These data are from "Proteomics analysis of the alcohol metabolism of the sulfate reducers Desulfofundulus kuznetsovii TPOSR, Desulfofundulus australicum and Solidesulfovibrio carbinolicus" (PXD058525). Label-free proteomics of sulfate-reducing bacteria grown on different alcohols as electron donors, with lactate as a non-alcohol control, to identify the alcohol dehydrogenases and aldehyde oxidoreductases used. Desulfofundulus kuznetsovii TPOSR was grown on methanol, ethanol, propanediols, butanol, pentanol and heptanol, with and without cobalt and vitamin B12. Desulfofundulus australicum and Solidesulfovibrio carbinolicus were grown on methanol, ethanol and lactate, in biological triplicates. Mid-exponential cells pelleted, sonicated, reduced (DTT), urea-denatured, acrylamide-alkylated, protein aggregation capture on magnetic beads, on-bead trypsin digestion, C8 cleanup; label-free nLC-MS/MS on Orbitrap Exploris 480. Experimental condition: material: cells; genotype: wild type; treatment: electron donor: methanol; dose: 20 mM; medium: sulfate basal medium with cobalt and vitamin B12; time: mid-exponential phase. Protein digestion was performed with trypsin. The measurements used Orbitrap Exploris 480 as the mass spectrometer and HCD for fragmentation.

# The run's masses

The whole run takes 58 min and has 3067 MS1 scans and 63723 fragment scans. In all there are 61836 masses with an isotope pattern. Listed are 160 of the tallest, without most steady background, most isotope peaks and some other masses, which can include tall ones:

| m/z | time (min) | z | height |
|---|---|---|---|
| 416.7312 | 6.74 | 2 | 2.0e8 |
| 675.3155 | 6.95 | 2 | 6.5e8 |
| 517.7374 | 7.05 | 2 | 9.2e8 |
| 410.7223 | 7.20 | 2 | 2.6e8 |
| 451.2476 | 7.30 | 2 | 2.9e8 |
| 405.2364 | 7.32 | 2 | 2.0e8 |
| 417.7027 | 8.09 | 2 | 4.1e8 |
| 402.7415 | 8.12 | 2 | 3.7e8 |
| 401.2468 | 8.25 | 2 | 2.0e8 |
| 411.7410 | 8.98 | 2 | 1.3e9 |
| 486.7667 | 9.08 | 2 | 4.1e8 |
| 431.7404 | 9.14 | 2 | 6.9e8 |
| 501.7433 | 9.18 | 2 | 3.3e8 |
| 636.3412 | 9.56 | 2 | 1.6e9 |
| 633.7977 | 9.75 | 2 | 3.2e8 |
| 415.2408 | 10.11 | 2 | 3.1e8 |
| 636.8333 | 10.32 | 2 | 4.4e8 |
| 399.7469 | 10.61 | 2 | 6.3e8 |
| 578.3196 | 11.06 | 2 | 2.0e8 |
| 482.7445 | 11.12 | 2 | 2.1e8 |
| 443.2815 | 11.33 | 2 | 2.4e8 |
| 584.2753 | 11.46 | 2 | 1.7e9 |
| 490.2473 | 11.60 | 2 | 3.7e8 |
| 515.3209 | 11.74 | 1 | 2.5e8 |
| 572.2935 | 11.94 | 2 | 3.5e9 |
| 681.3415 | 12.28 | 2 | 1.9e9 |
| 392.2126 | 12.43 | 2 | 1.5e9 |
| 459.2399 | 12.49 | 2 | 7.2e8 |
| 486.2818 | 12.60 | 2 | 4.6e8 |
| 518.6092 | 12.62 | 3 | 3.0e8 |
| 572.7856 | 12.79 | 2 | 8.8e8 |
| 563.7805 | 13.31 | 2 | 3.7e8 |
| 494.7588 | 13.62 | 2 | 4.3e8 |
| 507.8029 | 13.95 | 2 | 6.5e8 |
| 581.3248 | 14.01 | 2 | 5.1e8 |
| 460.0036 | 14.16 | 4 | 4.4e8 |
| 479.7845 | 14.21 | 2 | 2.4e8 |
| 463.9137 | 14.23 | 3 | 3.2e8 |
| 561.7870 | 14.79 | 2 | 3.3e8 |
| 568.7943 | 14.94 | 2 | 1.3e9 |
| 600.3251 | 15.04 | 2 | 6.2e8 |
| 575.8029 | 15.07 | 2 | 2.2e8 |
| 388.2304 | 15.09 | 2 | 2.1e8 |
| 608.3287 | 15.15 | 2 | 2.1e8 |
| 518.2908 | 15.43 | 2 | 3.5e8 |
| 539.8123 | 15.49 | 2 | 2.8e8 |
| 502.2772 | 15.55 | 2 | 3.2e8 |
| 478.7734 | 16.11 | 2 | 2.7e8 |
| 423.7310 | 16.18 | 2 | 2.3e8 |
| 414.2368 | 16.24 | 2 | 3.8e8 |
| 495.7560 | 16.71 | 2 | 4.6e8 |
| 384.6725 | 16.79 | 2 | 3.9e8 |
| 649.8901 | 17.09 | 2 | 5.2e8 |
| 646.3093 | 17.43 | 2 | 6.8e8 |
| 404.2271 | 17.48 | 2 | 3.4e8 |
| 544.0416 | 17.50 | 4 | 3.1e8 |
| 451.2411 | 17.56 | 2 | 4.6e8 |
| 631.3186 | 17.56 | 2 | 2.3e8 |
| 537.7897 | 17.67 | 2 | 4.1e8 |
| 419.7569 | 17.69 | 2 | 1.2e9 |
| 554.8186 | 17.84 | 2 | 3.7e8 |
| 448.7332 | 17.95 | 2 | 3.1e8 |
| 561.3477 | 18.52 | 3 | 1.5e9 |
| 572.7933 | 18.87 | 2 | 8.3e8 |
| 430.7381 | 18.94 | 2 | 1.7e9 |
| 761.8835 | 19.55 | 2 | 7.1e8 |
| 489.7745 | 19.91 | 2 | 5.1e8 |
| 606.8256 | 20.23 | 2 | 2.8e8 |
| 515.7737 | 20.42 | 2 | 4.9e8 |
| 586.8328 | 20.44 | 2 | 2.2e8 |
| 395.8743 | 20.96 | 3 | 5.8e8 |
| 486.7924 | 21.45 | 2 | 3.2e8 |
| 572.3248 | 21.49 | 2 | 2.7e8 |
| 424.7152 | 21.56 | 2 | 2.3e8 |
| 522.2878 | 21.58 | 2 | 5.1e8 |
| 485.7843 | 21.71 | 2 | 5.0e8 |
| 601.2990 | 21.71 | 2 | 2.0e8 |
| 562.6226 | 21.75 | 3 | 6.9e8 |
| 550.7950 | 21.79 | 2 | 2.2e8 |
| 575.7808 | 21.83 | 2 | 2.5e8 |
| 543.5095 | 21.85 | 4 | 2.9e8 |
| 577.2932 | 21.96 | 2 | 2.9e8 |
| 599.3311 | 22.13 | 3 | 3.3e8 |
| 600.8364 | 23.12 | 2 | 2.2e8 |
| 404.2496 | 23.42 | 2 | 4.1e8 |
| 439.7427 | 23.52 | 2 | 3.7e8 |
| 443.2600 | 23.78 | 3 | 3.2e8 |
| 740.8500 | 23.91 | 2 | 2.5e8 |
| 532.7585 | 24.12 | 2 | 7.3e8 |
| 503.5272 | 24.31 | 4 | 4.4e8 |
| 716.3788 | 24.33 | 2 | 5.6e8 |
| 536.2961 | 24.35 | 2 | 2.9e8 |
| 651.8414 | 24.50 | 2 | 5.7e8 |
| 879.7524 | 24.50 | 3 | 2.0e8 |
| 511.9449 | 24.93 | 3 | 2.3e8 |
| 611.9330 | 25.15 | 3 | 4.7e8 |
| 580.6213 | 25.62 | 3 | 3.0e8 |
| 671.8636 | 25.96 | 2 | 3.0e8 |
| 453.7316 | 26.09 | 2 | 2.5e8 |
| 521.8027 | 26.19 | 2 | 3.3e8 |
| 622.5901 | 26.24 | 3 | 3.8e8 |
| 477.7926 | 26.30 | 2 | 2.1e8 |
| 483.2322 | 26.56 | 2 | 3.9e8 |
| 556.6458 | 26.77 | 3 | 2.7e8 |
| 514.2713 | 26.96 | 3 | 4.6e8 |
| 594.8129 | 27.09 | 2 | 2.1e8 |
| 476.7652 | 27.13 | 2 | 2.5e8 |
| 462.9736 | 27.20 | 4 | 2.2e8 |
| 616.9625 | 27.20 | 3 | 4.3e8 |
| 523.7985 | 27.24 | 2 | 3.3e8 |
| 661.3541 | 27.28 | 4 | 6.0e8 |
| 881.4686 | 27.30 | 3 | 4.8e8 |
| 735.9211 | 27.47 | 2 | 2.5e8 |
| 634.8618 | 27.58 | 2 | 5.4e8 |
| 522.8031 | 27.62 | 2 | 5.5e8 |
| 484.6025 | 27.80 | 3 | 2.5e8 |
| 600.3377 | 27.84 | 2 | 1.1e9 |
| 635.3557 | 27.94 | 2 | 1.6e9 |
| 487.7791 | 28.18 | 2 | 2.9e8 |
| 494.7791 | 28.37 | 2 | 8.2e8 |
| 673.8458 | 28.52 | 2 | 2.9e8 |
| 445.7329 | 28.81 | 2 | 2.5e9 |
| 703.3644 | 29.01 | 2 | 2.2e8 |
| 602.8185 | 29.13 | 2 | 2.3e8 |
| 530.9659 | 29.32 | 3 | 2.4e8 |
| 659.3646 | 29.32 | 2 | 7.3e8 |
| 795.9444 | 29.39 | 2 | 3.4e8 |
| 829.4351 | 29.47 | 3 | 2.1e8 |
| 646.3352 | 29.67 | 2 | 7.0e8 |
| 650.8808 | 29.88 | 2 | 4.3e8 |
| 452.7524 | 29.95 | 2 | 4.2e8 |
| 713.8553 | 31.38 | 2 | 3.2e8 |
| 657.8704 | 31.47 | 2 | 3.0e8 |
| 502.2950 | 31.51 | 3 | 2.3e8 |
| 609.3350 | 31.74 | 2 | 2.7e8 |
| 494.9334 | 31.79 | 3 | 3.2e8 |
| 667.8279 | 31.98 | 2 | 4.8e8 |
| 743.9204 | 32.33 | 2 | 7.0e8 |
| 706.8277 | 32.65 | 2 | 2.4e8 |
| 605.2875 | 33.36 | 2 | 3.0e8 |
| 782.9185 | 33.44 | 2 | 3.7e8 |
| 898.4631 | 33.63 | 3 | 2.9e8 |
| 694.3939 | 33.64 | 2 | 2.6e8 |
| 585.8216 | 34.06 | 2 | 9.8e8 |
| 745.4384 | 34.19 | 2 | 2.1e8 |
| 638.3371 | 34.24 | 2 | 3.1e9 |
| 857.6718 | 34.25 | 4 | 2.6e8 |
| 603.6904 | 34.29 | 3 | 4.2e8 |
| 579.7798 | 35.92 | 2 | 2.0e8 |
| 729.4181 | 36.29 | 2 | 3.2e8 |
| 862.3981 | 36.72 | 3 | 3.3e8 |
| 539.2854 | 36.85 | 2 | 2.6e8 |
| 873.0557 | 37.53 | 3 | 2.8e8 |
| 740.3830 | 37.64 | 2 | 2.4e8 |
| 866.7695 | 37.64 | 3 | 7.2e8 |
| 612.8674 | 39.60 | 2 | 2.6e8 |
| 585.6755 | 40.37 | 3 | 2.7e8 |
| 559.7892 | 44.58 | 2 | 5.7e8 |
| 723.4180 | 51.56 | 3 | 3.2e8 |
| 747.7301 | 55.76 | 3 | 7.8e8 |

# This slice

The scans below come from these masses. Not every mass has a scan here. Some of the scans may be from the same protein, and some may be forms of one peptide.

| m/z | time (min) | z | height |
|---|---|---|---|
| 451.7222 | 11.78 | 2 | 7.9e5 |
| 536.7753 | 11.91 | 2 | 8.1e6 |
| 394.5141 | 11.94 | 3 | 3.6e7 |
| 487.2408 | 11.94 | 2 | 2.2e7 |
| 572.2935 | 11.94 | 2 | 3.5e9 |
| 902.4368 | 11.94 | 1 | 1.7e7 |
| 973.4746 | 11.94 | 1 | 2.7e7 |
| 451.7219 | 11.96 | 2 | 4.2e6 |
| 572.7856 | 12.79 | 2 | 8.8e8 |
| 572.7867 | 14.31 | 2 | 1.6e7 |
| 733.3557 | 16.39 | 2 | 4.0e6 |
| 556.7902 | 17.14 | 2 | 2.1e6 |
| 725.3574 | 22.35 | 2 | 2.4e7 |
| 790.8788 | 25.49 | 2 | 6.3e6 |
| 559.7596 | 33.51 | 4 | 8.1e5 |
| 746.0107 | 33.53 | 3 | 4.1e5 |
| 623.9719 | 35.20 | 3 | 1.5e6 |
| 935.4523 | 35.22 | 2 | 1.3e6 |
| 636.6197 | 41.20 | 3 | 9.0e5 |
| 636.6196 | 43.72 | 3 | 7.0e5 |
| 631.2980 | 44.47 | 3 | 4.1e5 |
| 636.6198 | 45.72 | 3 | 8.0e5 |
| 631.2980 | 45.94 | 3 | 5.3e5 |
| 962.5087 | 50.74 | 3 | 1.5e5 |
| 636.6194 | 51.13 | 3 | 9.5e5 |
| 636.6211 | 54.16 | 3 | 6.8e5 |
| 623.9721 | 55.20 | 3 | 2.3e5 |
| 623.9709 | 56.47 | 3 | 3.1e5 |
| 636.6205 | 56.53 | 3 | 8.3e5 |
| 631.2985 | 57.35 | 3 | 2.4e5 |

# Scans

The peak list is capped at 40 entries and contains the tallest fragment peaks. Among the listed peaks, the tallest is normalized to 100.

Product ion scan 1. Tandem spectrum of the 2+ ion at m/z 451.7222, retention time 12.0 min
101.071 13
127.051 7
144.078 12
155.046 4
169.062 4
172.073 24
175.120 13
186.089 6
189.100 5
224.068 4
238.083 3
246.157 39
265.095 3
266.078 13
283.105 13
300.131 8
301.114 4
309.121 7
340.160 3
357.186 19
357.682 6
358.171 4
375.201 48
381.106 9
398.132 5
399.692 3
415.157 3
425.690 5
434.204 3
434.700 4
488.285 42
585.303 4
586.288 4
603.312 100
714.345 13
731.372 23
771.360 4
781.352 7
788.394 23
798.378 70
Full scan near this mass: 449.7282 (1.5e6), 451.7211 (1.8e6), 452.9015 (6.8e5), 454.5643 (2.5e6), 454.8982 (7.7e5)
Possible sequences: {"NGQDIEAR": 0.99}
Marked peaks:
y1+	175.120
y2+	246.157
y3+	375.201
y4+	488.285
y5+	603.312
y6+	731.372
y7+	788.394
b2+	172.073
b3+	300.131
b4+	415.157
y3-H2O+	357.186
y3-NH3+	358.171
y5-H2O+	585.303
y5-NH3+	586.288
y6-NH3+	714.345
y7-NH3+	771.360
b2-NH3+	155.046
b3-NH3+	283.105
b4-NH3+	398.132
a2+	144.078
int. GQ	186.089
int. GQD	301.114
Q immonium	101.071

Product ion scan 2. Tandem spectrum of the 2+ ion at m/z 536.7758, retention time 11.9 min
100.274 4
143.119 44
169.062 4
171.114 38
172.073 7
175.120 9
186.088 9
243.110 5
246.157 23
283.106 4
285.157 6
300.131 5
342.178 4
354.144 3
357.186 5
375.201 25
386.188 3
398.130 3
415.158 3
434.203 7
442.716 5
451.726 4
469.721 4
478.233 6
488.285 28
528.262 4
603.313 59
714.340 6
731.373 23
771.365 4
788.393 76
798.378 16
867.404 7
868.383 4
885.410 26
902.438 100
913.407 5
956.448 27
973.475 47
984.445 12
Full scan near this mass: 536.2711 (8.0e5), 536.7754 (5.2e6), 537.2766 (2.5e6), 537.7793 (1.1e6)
Compared with scan 1, the neutral mass is about 170.11 Da heavier. Recurring here: scan 1's y1+, y2+, y3+, y4+, y5+, y6+ and y7+. Shifted by that mass: scan 1's b2+ to 342.178 (b4+ here).
Possible sequences: {"VANGQDIEAR": 0.99}
Marked peaks:
y1+	175.120
y2+	246.157
y3+	375.201
y4+	488.285
y5+	603.313
y6+	731.373
y7+	788.393
y8+	902.438
y8++	451.726
y9+	973.475
b2+	171.114
b3+	285.157
b4+	342.178
y3-H2O+	357.186
y6-NH3+	714.340
y7-NH3+	771.365
y7-NH3++	386.188
y8-NH3+	885.410
y8-H2O++	442.716
y9-NH3+	956.448
y9-H2O++	478.233
a2+	143.119
parent-NH3++	528.262
int. NG	172.073
int. AN	186.088
int. ANG	243.110
int. NGQ	300.131
int. NGQD	415.158

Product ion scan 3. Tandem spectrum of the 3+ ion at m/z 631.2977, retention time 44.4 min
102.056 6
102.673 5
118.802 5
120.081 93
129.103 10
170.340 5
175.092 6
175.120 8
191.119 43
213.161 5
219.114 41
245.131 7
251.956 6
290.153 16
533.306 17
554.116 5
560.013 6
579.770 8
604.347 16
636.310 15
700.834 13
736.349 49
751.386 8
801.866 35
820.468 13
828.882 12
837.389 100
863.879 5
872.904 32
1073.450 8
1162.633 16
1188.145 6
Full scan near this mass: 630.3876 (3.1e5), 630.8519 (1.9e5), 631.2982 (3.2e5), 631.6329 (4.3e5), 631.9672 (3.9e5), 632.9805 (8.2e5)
Possible sequences: {"FAAMAEIMGENTAGLSTR and a sodium ion in place of a proton (+21.982 Da), position not fixed by the fragments": 0.90}
Marked peaks:
y1+	175.120
y5+	533.306
y6+	604.347
y11++	579.770
y12++	636.310
y13++	700.834
y14++	736.349
y15++	801.866
y16++	837.389
y17++	872.904
b2+	219.114
b3+	290.153
b10+	1073.450
y16-NH3++	828.882
a2+	191.119
E immonium	102.056
F immonium	120.081

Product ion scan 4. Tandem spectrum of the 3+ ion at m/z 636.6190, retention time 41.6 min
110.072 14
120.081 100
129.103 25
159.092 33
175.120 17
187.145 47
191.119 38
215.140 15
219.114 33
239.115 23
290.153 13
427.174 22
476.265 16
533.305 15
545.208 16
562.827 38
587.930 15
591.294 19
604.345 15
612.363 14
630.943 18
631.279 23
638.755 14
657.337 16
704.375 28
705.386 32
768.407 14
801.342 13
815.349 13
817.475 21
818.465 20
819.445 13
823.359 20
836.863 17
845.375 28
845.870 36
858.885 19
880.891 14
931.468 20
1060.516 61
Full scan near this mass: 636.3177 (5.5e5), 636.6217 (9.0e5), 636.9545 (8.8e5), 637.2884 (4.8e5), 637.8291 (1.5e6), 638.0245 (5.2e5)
Possible sequences: {"FAAMAEIMGENTAGLSTR, carrying a calcium ion in place of two protons (+37.947 Da) at an undetermined site": 0.40}
Marked peaks:
y1+	175.120
y5+	533.305
y6+	604.345
y7+	705.386
y8+	819.445
y16++	845.375
y17++	880.891
b2+	219.114
b3+	290.153
y9-NH3+	931.468
y15-NH3++	801.342
y16-NH3++	836.863
a2+	191.119
parent-NH3+++	630.943
F immonium	120.081
parent-NH3+++ isotope	631.279
y16++ isotope	845.870

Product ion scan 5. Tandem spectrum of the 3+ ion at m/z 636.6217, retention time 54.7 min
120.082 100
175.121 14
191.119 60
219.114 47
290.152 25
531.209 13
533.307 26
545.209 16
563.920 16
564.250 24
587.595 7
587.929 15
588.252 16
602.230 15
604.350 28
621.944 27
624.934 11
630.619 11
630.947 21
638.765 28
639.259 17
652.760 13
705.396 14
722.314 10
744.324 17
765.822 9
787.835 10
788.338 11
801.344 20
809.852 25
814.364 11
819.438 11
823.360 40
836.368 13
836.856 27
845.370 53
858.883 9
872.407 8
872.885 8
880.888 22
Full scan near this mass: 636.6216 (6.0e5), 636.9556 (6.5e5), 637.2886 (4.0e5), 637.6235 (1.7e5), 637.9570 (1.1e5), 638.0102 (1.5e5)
Relative to scan 3, the neutral mass is about 15.97 Da heavier. The peaks in common include that scan's b2+, b3+, y1+, y5+ and y6+. Moved by the same mass, divided by the ion's charge: scan 3's y14++ to 744.324, y15++ to 809.852, y16++ to 845.370, y17++ to 880.888.
Possible sequences: {"FAAMAEIMGENTAGLSTR and a potassium ion in place of a proton (+37.956 Da), position not fixed by the fragments": 0.90}
Marked peaks:
y1+	175.121
y5+	533.307
y6+	604.350
y7+	705.396
y8+	819.438
y14++	744.324
y15++	809.852
y16++	845.370
y16+++	563.920
y17++	880.888
b2+	219.114
b3+	290.152
y15-NH3++	801.344
y16-H2O++	836.368
y16-NH3++	836.856
a2+	191.119
parent-H2O+++	630.619
parent-NH3+++	630.947
F immonium	120.082
y16+++ isotope	564.250

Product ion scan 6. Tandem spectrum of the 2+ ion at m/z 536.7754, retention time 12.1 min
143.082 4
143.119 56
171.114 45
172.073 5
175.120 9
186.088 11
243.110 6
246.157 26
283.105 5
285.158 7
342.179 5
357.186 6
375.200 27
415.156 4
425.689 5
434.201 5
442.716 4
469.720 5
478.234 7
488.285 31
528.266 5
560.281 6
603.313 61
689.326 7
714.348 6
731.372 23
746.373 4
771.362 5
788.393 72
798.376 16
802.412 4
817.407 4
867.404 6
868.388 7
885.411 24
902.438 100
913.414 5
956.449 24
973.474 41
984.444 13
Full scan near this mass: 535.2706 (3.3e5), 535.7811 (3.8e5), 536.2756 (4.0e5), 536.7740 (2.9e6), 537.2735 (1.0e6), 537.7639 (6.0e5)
The same precursor as scan 2 and at about the same time. Shared peaks include that scan's y2+, y3+, y4+, y5+, y6+, y7+, y8+ and y9+.
Possible sequences: {"VANGQDIEAR": 0.99}
Marked peaks:
y1+	175.120
y2+	246.157
y3+	375.200
y4+	488.285
y5+	603.313
y6+	731.372
y7+	788.393
y8+	902.438
y9+	973.474
b2+	171.114
b3+	285.158
b4+	342.179
y3-H2O+	357.186
y6-NH3+	714.348
y7-NH3+	771.362
y8-NH3+	885.411
y8-H2O++	442.716
y9-NH3+	956.449
y9-H2O++	478.234
a2+	143.119
parent-NH3++	528.266
int. NG	172.073
int. AN	186.088
int. ANG	243.110
int. NGQD	415.156

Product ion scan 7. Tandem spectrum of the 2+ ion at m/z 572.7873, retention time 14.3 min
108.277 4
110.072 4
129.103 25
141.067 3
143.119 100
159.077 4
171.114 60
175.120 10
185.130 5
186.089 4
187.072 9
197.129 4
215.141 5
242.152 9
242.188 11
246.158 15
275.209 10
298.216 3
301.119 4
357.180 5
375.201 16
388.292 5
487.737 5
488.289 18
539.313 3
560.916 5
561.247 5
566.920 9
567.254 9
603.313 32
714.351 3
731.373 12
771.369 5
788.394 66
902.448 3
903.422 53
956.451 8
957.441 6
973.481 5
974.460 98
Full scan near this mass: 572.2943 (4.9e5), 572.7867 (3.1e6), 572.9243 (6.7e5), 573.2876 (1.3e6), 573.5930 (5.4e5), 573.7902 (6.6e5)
Against scan 2, this peptide measures about 72.02 Da heavier. Recurring here: scan 2's y1+, y2+, y3+, y4+, y5+, y6+ and y7+. Shifted by that mass, divided by the ion's charge: that scan's b3+ to 357.180 (b4+ here), y8+ to 974.460 (y9+ here), y8++ to 487.737 (y9++ here).
Possible sequences: {"AVAN[Deamidated]GQDIEAR": 0.99}
Marked peaks:
y1+	175.120
y2+	246.158
y3+	375.201
y4+	488.289
y5+	603.313
y6+	731.373
y7+	788.394
y8+	903.422
y9+	974.460
y9++	487.737
b2+	171.114
b3+	242.152
b4+	357.180
y6-NH3+	714.351
y7-NH3+	771.369
y9-H2O+	956.451
y9-NH3+	957.441
a2+	143.119
int. AN[Deamidated]-CO	159.077
int. GQ	186.089
int. AN[Deamidated]	187.072
int. N[Deamidated]GQ	301.119

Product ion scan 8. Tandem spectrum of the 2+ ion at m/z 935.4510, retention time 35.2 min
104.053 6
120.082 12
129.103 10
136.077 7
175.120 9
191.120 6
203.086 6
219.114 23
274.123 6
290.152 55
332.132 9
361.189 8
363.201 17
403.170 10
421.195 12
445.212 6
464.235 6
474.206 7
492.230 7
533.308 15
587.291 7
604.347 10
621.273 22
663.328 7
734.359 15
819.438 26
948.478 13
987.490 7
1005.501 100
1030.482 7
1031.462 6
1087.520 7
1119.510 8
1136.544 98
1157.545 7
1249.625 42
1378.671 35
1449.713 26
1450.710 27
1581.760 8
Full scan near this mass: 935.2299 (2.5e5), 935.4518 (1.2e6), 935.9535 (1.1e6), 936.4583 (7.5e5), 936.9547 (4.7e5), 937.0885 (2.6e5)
Compared with scan 3, this peptide measures about 21.98 Da lighter. The peaks in common include that scan's b2+, b3+, y1+, y5+ and y6+.
Possible sequences: {"FAAMAEIMGENTAGLSTR": 0.99}
Marked peaks:
y1+	175.120
y3+	363.201
y5+	533.308
y6+	604.347
y8+	819.438
y9+	948.478
y10+	1005.501
y11+	1136.544
y12+	1249.625
y13+	1378.671
y14+	1449.713
b2+	219.114
b3+	290.152
b4+	421.195
b5+	492.230
b6+	621.273
b7+	734.359
y10-H2O+	987.490
y11-NH3+	1119.510
a2+	191.120
a5+	464.235
int. AM	203.086
int. AAM	274.123
int. MAE	332.132
int. AMAE	403.170
int. MAEI	445.212
M immonium	104.053
F immonium	120.082
y14+ isotope	1450.710

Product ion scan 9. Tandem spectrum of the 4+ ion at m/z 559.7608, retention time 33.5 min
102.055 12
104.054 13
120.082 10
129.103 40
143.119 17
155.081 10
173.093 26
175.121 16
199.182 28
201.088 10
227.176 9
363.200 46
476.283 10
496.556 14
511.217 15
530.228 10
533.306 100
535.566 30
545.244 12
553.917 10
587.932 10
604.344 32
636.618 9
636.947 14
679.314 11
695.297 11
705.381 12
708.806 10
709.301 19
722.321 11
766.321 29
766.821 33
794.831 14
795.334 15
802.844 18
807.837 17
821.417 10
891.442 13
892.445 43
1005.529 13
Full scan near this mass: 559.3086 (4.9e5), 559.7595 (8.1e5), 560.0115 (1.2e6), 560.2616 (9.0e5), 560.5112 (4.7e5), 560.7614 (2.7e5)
Relative to scan 8, the neutral mass is about 366.13 Da heavier. The peaks in common include scan 8's y1+, y3+, y5+ and y6+.
Possible sequences: {"AEKFAAMAEIMGENTAGLSTR plus a calcium ion in place of two protons (+37.947 Da), site not determined": 0.90}
Marked peaks:
y1+	175.121
y3+	363.200
y4+	476.283
y5+	533.306
y6+	604.344
y7+	705.381
y13++	708.806
y19+++	679.314
y20+++	722.321
b2+	201.088
b13++	709.301
b14++	766.321
b15-H2O++	807.837
a2+	173.093
E immonium	102.055
M immonium	104.054
F immonium	120.082
b14++ isotope	766.821

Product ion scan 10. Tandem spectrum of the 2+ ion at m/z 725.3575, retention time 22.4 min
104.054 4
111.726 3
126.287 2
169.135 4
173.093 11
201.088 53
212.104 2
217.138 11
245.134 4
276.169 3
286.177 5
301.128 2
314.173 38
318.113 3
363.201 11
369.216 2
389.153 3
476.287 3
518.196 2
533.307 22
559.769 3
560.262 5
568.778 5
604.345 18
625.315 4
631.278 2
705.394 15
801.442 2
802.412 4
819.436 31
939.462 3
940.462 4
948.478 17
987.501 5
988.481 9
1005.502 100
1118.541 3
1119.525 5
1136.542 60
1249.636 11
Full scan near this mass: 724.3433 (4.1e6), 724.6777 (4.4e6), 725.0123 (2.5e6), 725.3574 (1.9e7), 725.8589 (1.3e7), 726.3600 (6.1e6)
Against scan 8, the neutral mass is about 420.19 Da lighter. The peaks in common include that scan's y3+, y5+, y6+, y8+, y9+, y10+, y11+ and y12+. Moved by the same mass: scan 8's b6+ to 201.088 (b2+ here), b7+ to 314.173 (b3+ here).
Possible sequences: {"AEIMGENTAGLSTR": 0.99}
Marked peaks:
y2+	276.169
y3+	363.201
y4+	476.287
y5+	533.307
y6+	604.345
y7+	705.394
y8+	819.436
y9+	948.478
y10+	1005.502
y11+	1136.542
y11++	568.778
y12+	1249.636
y12++	625.315
b2+	201.088
b3+	314.173
b6+	631.278
y8-NH3+	802.412
y10-NH3+	988.481
y11-H2O+	1118.541
y11-NH3+	1119.525
y11-H2O++	559.769
y11-NH3++	560.262
a2+	173.093
a3+	286.177
int. IM-CO	217.138
int. IM	245.134
int. MGE	318.113
M immonium	104.054

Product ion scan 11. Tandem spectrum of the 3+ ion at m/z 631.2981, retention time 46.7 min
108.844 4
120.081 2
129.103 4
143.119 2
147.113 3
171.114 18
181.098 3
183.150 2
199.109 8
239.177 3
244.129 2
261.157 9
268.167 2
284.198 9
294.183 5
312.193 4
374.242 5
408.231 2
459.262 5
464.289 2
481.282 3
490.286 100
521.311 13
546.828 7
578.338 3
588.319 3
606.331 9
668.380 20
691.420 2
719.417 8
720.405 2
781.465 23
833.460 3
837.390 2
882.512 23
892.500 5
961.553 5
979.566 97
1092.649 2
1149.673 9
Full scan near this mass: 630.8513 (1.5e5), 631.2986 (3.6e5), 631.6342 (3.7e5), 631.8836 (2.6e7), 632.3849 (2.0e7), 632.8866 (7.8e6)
Possible sequences: {"FAAMAEIMGENTAGLSTR, carrying a sodium ion in place of a proton (+21.982 Da) at an undetermined site": 0.35}
Marked peaks:
y16++	837.390
y4-NH3+	459.262
F immonium	120.081

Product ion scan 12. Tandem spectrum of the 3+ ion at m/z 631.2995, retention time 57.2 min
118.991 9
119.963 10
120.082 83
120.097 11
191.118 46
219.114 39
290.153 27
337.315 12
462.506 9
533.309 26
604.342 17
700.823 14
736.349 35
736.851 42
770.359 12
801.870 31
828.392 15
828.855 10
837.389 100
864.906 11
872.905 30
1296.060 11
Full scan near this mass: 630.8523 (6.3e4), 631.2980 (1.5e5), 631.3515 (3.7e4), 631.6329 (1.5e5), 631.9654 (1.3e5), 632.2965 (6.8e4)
Possible sequences: {"FAAMAEIMGENTAGLSTR with a sodium ion in place of a proton (+21.982 Da) (unlocalised)": 0.40}
Marked peaks:
y5+	533.309
y6+	604.342
y13++	700.823
y14++	736.349
y15++	801.870
y16++	837.389
y17++	872.905
b2+	219.114
b3+	290.153
y16-H2O++	828.392
a2+	191.118
F immonium	120.082
y14++ isotope	736.851

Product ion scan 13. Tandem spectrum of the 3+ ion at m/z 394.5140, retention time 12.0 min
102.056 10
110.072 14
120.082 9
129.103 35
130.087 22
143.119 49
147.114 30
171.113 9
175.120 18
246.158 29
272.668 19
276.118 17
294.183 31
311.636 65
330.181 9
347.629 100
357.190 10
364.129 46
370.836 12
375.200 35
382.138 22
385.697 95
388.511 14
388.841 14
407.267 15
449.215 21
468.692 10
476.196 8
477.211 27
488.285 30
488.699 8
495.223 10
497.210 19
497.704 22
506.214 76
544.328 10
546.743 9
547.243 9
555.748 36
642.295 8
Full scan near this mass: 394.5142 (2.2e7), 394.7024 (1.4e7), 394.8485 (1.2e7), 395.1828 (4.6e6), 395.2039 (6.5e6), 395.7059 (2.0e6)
Relative to scan 7, the neutral mass is about 36.96 Da heavier. The peaks in common include that scan's b2+, y1+, y2+, y3+ and y4+. Moved by the same mass, divided by the ion's charge: that scan's y9++ to 506.214.
Possible sequences: {"AVANGQDIEAR and a calcium ion in place of two protons (+37.947 Da), position not fixed by the fragments": 0.90}
Marked peaks:
y1+	175.120
y2+	246.158
y3+	375.200
y4+	488.285
y9++	506.214
y10++	555.748
y10+++	370.836
b2+	171.113
y3-H2O+	357.190
y9-H2O++	497.210
y9-NH3++	497.704
y10-H2O++	546.743
a2+	143.119
parent-H2O+++	388.511
parent-NH3+++	388.841
E immonium	102.056
y10-H2O++ isotope	547.243

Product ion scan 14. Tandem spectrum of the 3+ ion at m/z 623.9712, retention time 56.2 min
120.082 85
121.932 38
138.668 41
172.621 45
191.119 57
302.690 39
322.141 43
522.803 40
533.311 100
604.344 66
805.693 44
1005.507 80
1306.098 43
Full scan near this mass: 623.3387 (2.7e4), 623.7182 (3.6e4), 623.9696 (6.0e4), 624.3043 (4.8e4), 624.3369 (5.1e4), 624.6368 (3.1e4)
Same neutral mass as scan 8, in a different charge state, but 21 min later. The peaks in common include that scan's y5+, y6+ and y10+.
Possible sequences: {"FAAMAEIMGENTAGLSTR": 0.60}
Marked peaks:
y5+	533.311
y6+	604.344
y10+	1005.507
a2+	191.119
F immonium	120.082

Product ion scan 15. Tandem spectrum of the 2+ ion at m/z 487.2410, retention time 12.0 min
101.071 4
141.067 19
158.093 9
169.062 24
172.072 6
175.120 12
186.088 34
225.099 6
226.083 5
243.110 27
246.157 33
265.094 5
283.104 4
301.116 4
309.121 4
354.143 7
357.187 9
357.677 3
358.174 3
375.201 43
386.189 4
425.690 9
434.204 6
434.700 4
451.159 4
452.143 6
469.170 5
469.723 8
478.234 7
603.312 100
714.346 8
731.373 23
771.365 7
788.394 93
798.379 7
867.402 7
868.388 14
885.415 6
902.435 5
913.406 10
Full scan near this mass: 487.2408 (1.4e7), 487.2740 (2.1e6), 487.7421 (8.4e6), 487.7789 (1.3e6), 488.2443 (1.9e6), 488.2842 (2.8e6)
Relative to scan 1, the neutral mass is about 71.04 Da heavier. The two peak together, so the shorter may have broken off the longer in the ion source. Recurring here: that scan's y1+, y2+, y3+, y5+, y6+ and y7+. Shifted by that mass: scan 1's b2+ to 243.110 (b3+ here).
Possible sequences: {"ANGQDIEAR": 0.99}
Marked peaks:
y1+	175.120
y2+	246.157
y3+	375.201
y5+	603.312
y6+	731.373
y7+	788.394
y8+	902.435
b2+	186.088
b3+	243.110
y3-H2O+	357.187
y3-NH3+	358.174
y6-NH3+	714.346
y6-NH3++	357.677
y7-NH3+	771.365
y7-NH3++	386.189
y8-NH3+	885.415
b2-NH3+	169.062
b3-H2O+	225.099
b3-NH3+	226.083
b4-NH3+	354.143
b5-NH3+	469.170
a2+	158.093
parent-H2O++	478.234
int. NG	172.072
int. GQD	301.116
Q immonium	101.071

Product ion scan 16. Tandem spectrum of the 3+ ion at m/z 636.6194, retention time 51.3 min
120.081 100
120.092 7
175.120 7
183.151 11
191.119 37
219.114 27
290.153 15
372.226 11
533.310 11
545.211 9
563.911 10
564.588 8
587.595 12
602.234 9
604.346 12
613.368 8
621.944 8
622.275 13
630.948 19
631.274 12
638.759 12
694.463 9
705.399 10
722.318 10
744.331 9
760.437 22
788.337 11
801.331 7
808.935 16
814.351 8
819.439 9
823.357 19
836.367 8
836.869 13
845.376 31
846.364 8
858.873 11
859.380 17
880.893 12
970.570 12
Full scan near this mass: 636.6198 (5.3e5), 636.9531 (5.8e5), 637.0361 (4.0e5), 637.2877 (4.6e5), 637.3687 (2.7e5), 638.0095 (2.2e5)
Against scan 8, this peptide measures about 37.95 Da heavier. Recurring here: that scan's b2+, b3+, y1+, y5+, y6+ and y8+.
Possible sequences: {"FAAMAEIMGENTAGLSTR + a calcium ion in place of two protons (+37.947 Da) (site open)": 0.90}
Marked peaks:
y1+	175.120
y5+	533.310
y6+	604.346
y7+	705.399
y8+	819.439
y14++	744.331
y16++	845.376
y17++	880.893
y17+++	587.595
b2+	219.114
b3+	290.153
y15-NH3++	801.331
y16-H2O++	836.367
y16-NH3++	836.869
a2+	191.119
parent-NH3+++	630.948
F immonium	120.081

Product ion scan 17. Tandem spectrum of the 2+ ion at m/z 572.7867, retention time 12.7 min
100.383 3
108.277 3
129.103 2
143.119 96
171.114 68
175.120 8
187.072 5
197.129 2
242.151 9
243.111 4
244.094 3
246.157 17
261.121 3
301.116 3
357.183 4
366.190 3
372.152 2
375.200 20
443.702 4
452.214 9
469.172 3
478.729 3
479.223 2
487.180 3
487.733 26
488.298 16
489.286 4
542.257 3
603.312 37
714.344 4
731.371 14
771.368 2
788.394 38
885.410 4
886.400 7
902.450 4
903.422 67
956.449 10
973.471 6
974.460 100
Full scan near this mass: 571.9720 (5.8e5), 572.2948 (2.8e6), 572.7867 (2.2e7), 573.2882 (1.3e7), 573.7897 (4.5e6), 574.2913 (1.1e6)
The same precursor as scan 7, but 2 min earlier. The peaks in common include scan 7's y2+, y3+, y5+, y6+, y7+, y8+, y9+ and y9++.
Possible sequences: {"AVAN[Deamidated]GQDIEAR": 0.99}
Marked peaks:
y1+	175.120
y2+	246.157
y3+	375.200
y5+	603.312
y6+	731.371
y6++	366.190
y7+	788.394
y8+	903.422
y8++	452.214
y9+	974.460
y9++	487.733
b2+	171.114
b3+	242.151
b6+	542.257
y6-NH3+	714.344
y7-NH3+	771.368
y8-H2O+	885.410
y8-NH3+	886.400
y8-NH3++	443.702
y9-H2O+	956.449
y9-H2O++	478.729
y9-NH3++	479.223
a2+	143.119
int. AN[Deamidated]	187.072
int. QD	244.094
int. N[Deamidated]GQ	301.116
int. AN[Deamidated]GQ	372.152

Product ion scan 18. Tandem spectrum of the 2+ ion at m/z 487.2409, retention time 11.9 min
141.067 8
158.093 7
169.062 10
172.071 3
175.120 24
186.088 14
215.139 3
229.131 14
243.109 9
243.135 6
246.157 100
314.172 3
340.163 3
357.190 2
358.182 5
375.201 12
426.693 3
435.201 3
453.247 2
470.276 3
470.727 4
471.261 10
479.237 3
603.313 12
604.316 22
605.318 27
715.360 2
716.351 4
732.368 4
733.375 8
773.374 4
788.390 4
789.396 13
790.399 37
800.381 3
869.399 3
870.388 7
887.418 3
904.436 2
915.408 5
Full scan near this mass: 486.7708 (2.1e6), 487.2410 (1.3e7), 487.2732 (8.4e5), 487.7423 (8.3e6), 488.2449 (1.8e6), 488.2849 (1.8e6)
Same precursor as scan 15 and at about the same time. Shared peaks include that scan's b2+, b3+, y1+, y2+, y3+, y5+ and y7+.
Possible sequences: {"ANGQDIEAR": 0.99}
Marked peaks:
y1+	175.120
y2+	246.157
y3+	375.201
y5+	603.313
y7+	788.390
b2+	186.088
b3+	243.109
y2-NH3+	229.131
y3-H2O+	357.190
y4-H2O+	470.276
y4-NH3+	471.261
b2-NH3+	169.062
a2+	158.093
int. NG	172.071
int. IE-CO	215.139
int. IE	243.135
int. IEA	314.172

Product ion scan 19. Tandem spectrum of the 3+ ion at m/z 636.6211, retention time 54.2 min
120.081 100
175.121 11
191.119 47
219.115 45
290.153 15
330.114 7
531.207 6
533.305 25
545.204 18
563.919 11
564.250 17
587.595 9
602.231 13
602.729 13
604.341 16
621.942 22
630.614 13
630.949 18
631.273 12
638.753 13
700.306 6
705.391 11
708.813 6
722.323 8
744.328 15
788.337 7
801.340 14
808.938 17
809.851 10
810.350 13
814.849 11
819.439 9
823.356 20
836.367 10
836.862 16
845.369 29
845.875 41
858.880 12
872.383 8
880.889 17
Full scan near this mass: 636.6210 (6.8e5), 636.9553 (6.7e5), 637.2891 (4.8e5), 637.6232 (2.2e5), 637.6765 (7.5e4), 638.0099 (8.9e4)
The same precursor as scan 5. A modification may sit on another residue here, which would move the fragments between the two sites. The peaks in common include that scan's y6+, y7+, y8+, y14++, y15++, y16++, y16+++ and y17++.
Possible sequences: {"FAAMAEIMGENTAGLSTR with a potassium ion in place of a proton (+37.956 Da); the site is not settled": 0.90}
Marked peaks:
y1+	175.121
y5+	533.305
y6+	604.341
y7+	705.391
y8+	819.439
y13++	708.813
y14++	744.328
y15++	809.851
y16++	845.369
y16+++	563.919
y17++	880.889
y17+++	587.595
b2+	219.115
b3+	290.153
y13-NH3++	700.306
y15-NH3++	801.340
y16-H2O++	836.367
y16-NH3++	836.862
y17-NH3++	872.383
a2+	191.119
parent-H2O+++	630.614
parent-NH3+++	630.949
F immonium	120.081
y16+++ isotope	564.250
y15++ isotope	810.350
y16++ isotope	845.875

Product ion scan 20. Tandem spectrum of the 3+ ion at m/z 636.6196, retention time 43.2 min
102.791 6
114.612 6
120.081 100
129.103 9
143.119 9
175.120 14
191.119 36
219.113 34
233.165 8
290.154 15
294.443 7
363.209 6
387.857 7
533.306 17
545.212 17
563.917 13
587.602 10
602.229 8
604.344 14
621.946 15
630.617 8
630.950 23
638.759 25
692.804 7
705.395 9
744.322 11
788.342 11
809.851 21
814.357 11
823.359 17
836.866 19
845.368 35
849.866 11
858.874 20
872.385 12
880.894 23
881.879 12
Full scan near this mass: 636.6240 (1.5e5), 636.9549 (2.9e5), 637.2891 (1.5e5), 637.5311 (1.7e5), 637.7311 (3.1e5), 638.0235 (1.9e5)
Possible sequences: {"FAAMAEIMGENTAGLSTR plus a calcium ion in place of two protons (+37.947 Da), site not determined": 0.40}
Marked peaks:
y1+	175.120
y5+	533.306
y6+	604.344
y7+	705.395
y14++	744.322
y15++	809.851
y16++	845.368
y16+++	563.917
y17++	880.894
b2+	219.113
b3+	290.154
y16-NH3++	836.866
y17-NH3++	872.385
a2+	191.119
parent-H2O+++	630.617
parent-NH3+++	630.950
F immonium	120.081

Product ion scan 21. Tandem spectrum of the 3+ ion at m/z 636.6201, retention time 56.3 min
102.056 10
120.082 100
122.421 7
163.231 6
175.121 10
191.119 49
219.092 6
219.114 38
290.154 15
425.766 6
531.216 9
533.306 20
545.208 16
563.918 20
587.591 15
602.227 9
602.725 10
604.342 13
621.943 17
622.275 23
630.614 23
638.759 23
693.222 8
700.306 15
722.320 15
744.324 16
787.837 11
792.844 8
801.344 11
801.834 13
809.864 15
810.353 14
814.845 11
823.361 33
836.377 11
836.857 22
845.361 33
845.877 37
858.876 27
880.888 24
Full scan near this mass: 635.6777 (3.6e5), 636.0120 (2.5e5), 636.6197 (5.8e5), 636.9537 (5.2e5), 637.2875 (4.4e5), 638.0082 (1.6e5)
Possible sequences: {"FAAMAEIMGENTAGLSTR, carrying a potassium ion in place of a proton (+37.956 Da) at an undetermined site": 0.40}
Marked peaks:
y1+	175.121
y5+	533.306
y6+	604.342
y14++	744.324
y15++	809.864
y16++	845.361
y16+++	563.918
y17++	880.888
b2+	219.114
b3+	290.154
y13-NH3++	700.306
y15-NH3++	801.344
y16-H2O++	836.377
y16-NH3++	836.857
a2+	191.119
parent-H2O+++	630.614
E immonium	102.056
F immonium	120.082

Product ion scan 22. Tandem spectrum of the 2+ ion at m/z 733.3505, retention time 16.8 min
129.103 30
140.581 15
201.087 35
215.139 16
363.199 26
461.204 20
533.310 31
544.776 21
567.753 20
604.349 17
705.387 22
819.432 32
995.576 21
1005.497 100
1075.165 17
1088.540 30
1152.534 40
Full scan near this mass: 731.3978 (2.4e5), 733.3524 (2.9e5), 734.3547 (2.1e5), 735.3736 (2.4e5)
Against scan 10, the neutral mass is about 15.99 Da heavier. The peaks in common include that scan's b2+, y3+, y5+, y7+, y8+ and y10+. Shifted by that mass: that scan's y11+ to 1152.534.
Possible sequences: {"AEIM[Oxidation]GENTAGLSTR": 0.90}
Marked peaks:
y3+	363.199
y5+	533.310
y7+	705.387
y8+	819.432
y10+	1005.497
y11+	1152.534
b2+	201.087
b4+	461.204
y11-CH4SO+	1088.540

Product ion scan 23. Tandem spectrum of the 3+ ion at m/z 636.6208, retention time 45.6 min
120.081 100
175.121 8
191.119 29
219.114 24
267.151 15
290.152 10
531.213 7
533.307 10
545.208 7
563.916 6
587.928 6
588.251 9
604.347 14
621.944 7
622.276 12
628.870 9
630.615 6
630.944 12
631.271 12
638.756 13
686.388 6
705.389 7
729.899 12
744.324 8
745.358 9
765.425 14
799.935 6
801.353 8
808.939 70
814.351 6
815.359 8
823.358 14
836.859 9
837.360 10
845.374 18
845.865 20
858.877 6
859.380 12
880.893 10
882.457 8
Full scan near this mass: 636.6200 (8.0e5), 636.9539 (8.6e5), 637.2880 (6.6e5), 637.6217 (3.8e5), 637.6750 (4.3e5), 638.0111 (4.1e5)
Possible sequences: {"FAAMAEIMGENTAGLSTR with a potassium ion in place of a proton (+37.956 Da) (unlocalised)": 0.40}
Marked peaks:
y1+	175.121
y5+	533.307
y5++	267.151
y6+	604.347
y7+	705.389
y14++	744.324
y16++	845.374
y16+++	563.916
y17++	880.893
b2+	219.114
b3+	290.152
y15-NH3++	801.353
y16-NH3++	836.859
a2+	191.119
parent-H2O+++	630.615
parent-NH3+++	630.944
F immonium	120.081
y16-NH3++ isotope	837.360

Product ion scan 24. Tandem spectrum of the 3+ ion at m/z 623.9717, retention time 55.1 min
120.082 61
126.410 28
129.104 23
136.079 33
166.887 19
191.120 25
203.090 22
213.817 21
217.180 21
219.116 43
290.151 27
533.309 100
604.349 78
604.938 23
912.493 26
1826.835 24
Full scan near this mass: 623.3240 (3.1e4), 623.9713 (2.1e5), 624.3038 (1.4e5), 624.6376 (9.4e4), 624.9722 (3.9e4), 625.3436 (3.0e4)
The same neutral mass as scan 8, at another charge, but 20 min later. Shared peaks include that scan's b2+, b3+, y5+ and y6+.
Possible sequences: {"FAAMAEIMGENTAGLSTR": 0.60}
Marked peaks:
y5+	533.309
y6+	604.349
b2+	219.116
b3+	290.151
a2+	191.120
F immonium	120.082

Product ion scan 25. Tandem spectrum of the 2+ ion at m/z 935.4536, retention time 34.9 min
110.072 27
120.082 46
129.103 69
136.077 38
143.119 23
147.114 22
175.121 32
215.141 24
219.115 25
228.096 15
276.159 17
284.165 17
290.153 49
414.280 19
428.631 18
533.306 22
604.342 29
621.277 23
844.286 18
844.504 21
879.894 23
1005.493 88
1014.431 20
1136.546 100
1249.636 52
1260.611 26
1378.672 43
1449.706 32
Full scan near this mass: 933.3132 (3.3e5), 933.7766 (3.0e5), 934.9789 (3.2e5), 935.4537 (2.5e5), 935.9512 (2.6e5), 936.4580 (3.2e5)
Same precursor as scan 8 and at about the same time. Recurring here: that scan's y1+, y5+, y6+, y10+, y11+, y12+, y13+ and y14+.
Possible sequences: {"FAAMAEIMGENTAGLSTR": 0.99}
Marked peaks:
y1+	175.121
y5+	533.306
y6+	604.342
y10+	1005.493
y11+	1136.546
y12+	1249.636
y13+	1378.672
y14+	1449.706
b2+	219.115
b3+	290.153
b6+	621.277
F immonium	120.082

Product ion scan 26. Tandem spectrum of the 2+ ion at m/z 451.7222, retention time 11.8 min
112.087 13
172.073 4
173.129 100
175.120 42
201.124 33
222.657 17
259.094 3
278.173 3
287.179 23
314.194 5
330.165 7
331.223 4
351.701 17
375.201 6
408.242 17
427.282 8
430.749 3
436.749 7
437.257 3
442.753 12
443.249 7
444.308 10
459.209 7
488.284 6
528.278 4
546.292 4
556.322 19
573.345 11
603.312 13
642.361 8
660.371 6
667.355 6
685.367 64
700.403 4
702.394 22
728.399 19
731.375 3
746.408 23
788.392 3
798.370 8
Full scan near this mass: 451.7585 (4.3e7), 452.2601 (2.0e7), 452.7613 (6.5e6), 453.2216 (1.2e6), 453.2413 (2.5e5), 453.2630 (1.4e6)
Same precursor as scan 1 and at about the same time. Recurring here: scan 1's b2+, y1+, y3+, y4+, y5+, y6+ and y7+.
Possible sequences: {"NGQDIEAR": 0.90}
Marked peaks:
y1+	175.120
y3+	375.201
y4+	488.284
y5+	603.312
y6+	731.375
y7+	788.392
b2+	172.073
R-NH3 immonium	112.087

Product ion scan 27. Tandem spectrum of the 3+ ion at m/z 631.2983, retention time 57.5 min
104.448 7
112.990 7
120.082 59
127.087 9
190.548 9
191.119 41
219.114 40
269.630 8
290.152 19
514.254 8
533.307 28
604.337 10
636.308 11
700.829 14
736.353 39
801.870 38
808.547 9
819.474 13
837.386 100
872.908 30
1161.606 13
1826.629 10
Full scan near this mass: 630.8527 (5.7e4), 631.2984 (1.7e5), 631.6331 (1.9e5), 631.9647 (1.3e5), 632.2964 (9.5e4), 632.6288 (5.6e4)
Possible sequences: {"FAAMAEIMGENTAGLSTR plus a sodium ion in place of a proton (+21.982 Da), site not determined": 0.40}
Marked peaks:
y5+	533.307
y6+	604.337
y12++	636.308
y13++	700.829
y14++	736.353
y15++	801.870
y16++	837.386
y17++	872.908
b2+	219.114
b3+	290.152
a2+	191.119
F immonium	120.082

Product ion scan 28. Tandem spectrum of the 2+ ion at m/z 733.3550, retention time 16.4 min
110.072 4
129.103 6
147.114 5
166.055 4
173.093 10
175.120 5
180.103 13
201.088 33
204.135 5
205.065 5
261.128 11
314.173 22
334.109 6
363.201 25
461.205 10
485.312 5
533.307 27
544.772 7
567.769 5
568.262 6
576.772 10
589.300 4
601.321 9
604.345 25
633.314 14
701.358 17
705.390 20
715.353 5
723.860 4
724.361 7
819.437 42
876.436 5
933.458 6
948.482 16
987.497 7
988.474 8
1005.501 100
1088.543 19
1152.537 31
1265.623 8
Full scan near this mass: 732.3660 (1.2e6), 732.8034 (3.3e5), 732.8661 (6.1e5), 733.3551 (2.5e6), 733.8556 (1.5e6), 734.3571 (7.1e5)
Same precursor as scan 22 and at about the same time. The peaks in common include that scan's b2+, b4+, y3+, y5+, y7+, y8+, y10+ and y11+.
Possible sequences: {"AEIM[Oxidation]GENTAGLSTR": 0.99}
Marked peaks:
y1+	175.120
y3+	363.201
y5+	533.307
y6+	604.345
y7+	705.390
y8+	819.437
y9+	948.482
y10+	1005.501
y11+	1152.537
y11++	576.772
y12+	1265.623
y12++	633.314
b2+	201.088
b3+	314.173
b4+	461.205
y10-H2O+	987.497
y10-NH3+	988.474
y11-CH4SO+	1088.543
y11-CH4SO++	544.772
y11-H2O++	567.769
y11-NH3++	568.262
a2+	173.093
parent-CH4SO++	701.358
int. M[Oxidation]G	205.065
int. IM[Oxidation]	261.128
int. M[Oxidation]GE	334.109

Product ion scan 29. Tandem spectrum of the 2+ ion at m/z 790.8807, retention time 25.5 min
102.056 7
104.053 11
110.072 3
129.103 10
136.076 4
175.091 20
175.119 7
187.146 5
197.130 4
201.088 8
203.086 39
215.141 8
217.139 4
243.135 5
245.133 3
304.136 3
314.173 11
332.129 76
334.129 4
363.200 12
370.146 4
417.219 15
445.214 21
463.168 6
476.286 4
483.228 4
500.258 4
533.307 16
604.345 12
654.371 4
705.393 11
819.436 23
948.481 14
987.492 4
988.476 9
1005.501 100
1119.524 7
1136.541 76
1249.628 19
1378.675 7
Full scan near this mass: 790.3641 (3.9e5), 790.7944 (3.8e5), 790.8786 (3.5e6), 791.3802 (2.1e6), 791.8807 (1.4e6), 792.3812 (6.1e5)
Compared with scan 10, this peptide measures about 131.05 Da heavier. Shared peaks include that scan's y5+, y6+, y7+, y8+, y9+, y10+, y11+ and y12+. Shifted by that mass: scan 10's b2+ to 332.129 (b3+ here), b3+ to 445.214 (b4+ here).
Possible sequences: {"MAEIMGENTAGLSTR": 0.99}
Marked peaks:
y1+	175.119
y3+	363.200
y4+	476.286
y5+	533.307
y6+	604.345
y7+	705.393
y8+	819.436
y9+	948.481
y10+	1005.501
y11+	1136.541
y12+	1249.628
y13+	1378.675
b2+	203.086
b3+	332.129
b4+	445.214
y10-H2O+	987.492
y10-NH3+	988.476
y11-NH3+	1119.524
a2+	175.091
a3+	304.136
a4+	417.219
int. AE	201.088
int. EI-CO	215.141
int. IM-CO	217.139
int. EI	243.135
int. IM	245.133
int. AEI	314.173
E immonium	102.056
M immonium	104.053

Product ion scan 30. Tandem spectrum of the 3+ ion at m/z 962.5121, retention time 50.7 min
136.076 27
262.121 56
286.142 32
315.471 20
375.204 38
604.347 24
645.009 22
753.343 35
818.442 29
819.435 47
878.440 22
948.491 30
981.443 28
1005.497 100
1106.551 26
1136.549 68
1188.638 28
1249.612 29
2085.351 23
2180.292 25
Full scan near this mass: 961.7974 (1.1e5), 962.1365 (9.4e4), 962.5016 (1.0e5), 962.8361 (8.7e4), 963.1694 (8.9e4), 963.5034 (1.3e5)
Possible sequences: {"FNLIAKAEKFAAMAEIMGENTAGLSTR picked at isotope +1": 0.90}
Marked peaks:
y6+	604.347
y8+	819.435
y9+	948.491
y10+	1005.497
y11+	1136.549
y12+	1249.612
b2+	262.121
b3+	375.204
b15++	818.442

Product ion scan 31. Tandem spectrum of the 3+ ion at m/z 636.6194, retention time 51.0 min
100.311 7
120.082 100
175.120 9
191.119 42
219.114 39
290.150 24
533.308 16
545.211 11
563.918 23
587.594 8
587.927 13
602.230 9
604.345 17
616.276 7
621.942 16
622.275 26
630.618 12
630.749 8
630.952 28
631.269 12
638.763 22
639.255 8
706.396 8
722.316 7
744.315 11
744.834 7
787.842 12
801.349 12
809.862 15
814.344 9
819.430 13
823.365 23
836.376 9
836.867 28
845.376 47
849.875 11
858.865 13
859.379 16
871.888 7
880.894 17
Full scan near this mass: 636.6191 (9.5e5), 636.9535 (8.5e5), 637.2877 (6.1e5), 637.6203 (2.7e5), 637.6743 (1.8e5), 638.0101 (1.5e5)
Possible sequences: {"FAAMAEIMGENTAGLSTR, carrying a calcium ion in place of two protons (+37.947 Da) at an undetermined site": 0.40}
Marked peaks:
y1+	175.120
y5+	533.308
y6+	604.345
y8+	819.430
y14++	744.315
y15++	809.862
y16++	845.376
y16+++	563.918
y17++	880.894
y17+++	587.594
b2+	219.114
b3+	290.150
y15-NH3++	801.349
y16-H2O++	836.376
y16-NH3++	836.867
y17-H2O++	871.888
a2+	191.119
parent-H2O+++	630.618
parent-NH3+++	630.952
F immonium	120.082
y17+++ isotope	587.927

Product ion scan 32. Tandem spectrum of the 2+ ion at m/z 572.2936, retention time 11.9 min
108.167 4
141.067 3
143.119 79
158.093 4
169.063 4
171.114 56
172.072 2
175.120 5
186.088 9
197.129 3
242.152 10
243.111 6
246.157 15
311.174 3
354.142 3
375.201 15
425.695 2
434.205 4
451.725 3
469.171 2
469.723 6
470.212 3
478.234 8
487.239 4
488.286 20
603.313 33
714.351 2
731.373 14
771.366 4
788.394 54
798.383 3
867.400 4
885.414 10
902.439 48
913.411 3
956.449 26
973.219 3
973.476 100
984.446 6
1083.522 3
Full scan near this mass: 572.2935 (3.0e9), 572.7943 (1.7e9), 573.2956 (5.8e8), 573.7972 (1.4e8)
Compared with scan 17, this peptide measures about 0.99 Da lighter. Shared peaks include scan 17's b2+, b3+, y1+, y2+, y3+, y5+, y6+ and y7+. Moved by the same mass, divided by the ion's charge: that scan's y8+ to 902.439, y8++ to 451.725, y9+ to 973.476, y9++ to 487.239.
Possible sequences: {"AVANGQDIEAR": 0.99}
Marked peaks:
y1+	175.120
y2+	246.157
y3+	375.201
y4+	488.286
y5+	603.313
y6+	731.373
y7+	788.394
y8+	902.439
y8++	451.725
y9+	973.476
y9++	487.239
b2+	171.114
b3+	242.152
y1-NH3+	158.093
y6-NH3+	714.351
y7-NH3+	771.366
y8-NH3+	885.414
y9-NH3+	956.449
y9-H2O++	478.234
a2+	143.119
int. NG	172.072
int. AN	186.088
int. ANG	243.111

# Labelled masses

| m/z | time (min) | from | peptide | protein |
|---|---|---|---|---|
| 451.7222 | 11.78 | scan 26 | NGQDIEAR | L-threonine dehydrogenase (A0A4P6HFU0) |
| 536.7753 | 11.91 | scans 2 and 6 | VANGQDIEAR | L-threonine dehydrogenase (A0A4P6HFU0) |
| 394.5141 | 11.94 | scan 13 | AVANGQDIEAR with a calcium ion in place of two protons (+37.947 Da) (unlocalised) | L-threonine dehydrogenase (A0A4P6HFU0) |
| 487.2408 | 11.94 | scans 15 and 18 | ANGQDIEAR | L-threonine dehydrogenase (A0A4P6HFU0) |
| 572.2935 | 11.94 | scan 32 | AVANGQDIEAR | L-threonine dehydrogenase (A0A4P6HFU0) |
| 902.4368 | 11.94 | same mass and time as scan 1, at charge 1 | NGQDIEAR | L-threonine dehydrogenase (A0A4P6HFU0) |
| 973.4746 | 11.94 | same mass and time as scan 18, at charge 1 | ANGQDIEAR | L-threonine dehydrogenase (A0A4P6HFU0) |
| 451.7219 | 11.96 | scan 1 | NGQDIEAR | L-threonine dehydrogenase (A0A4P6HFU0) |
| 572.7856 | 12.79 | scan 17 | AVAN[Deamidated]GQDIEAR | L-threonine dehydrogenase (A0A4P6HFU0) |
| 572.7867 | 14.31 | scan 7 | AVAN[Deamidated]GQDIEAR | L-threonine dehydrogenase (A0A4P6HFU0) |
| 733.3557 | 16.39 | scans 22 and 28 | AEIM[Oxidation]GENTAGLSTR | L-threonine dehydrogenase (A0A4P6HFU0) |
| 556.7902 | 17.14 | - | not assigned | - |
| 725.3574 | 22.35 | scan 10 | AEIMGENTAGLSTR | L-threonine dehydrogenase (A0A4P6HFU0) |
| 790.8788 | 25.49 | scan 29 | MAEIMGENTAGLSTR | L-threonine dehydrogenase (A0A4P6HFU0) |
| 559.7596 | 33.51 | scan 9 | AEKFAAMAEIMGENTAGLSTR plus a calcium ion in place of two protons (+37.947 Da), site not determined | L-threonine dehydrogenase (A0A4P6HFU0) |
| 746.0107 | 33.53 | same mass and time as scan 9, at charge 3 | AEKFAAMAEIMGENTAGLSTR with a calcium ion in place of two protons (+37.947 Da) (unlocalised) | L-threonine dehydrogenase (A0A4P6HFU0) |
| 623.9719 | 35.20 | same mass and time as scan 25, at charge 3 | FAAMAEIMGENTAGLSTR | L-threonine dehydrogenase (A0A4P6HFU0) |
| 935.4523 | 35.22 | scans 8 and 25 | FAAMAEIMGENTAGLSTR | L-threonine dehydrogenase (A0A4P6HFU0) |
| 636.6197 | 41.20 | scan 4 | FAAMAEIMGENTAGLSTR + a calcium ion in place of two protons (+37.947 Da) (site open) (only a guess) | L-threonine dehydrogenase (A0A4P6HFU0), if the peptide is right |
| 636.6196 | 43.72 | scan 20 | FAAMAEIMGENTAGLSTR and a calcium ion in place of two protons (+37.947 Da), position not fixed by the fragments (only a guess) | L-threonine dehydrogenase (A0A4P6HFU0), if the peptide is right |
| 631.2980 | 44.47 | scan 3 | FAAMAEIMGENTAGLSTR with a sodium ion in place of a proton (+21.982 Da) (unlocalised) | L-threonine dehydrogenase (A0A4P6HFU0) |
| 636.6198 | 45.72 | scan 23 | FAAMAEIMGENTAGLSTR with a potassium ion in place of a proton (+37.956 Da) (unlocalised) (only a guess) | L-threonine dehydrogenase (A0A4P6HFU0), if the peptide is right |
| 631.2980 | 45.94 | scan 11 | FAAMAEIMGENTAGLSTR, carrying a sodium ion in place of a proton (+21.982 Da) at an undetermined site (only a guess) | L-threonine dehydrogenase (A0A4P6HFU0), if the peptide is right |
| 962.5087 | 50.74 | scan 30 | FNLIAKAEKFAAMAEIMGENTAGLSTR picked at isotope +1 | L-threonine dehydrogenase (A0A4P6HFU0) |
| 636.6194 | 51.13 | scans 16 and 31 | FAAMAEIMGENTAGLSTR plus a calcium ion in place of two protons (+37.947 Da), site not determined | L-threonine dehydrogenase (A0A4P6HFU0) |
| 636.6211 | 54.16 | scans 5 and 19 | FAAMAEIMGENTAGLSTR with a potassium ion in place of a proton (+37.956 Da) (unlocalised) | L-threonine dehydrogenase (A0A4P6HFU0) |
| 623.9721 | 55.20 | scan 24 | FAAMAEIMGENTAGLSTR (uncertain) | L-threonine dehydrogenase (A0A4P6HFU0), if the peptide is right |
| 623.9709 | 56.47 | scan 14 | FAAMAEIMGENTAGLSTR (uncertain) | L-threonine dehydrogenase (A0A4P6HFU0), if the peptide is right |
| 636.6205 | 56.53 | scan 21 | FAAMAEIMGENTAGLSTR, carrying a potassium ion in place of a proton (+37.956 Da) at an undetermined site (only a guess) | L-threonine dehydrogenase (A0A4P6HFU0), if the peptide is right |
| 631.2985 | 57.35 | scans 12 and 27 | FAAMAEIMGENTAGLSTR plus a sodium ion in place of a proton (+21.982 Da), site not determined (only a guess) | L-threonine dehydrogenase (A0A4P6HFU0), if the peptide is right |

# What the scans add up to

- Scans 1, 2, 3, 5, 6, 7, 8, 9, 10, 13, 15, 16, 17, 18, 19, 22, 25, 26, 28, 29, 30 and 32: 9 peptides of L-threonine dehydrogenase (C3Y92_00550, A0A4P6HFU0, Solidesulfovibrio carbinolicus). These scans cover residues 234-244 and 295-321 of its 393 residues. Scans 4, 11, 12, 14, 20, 21, 23, 24, 27 and 31 may belong here too.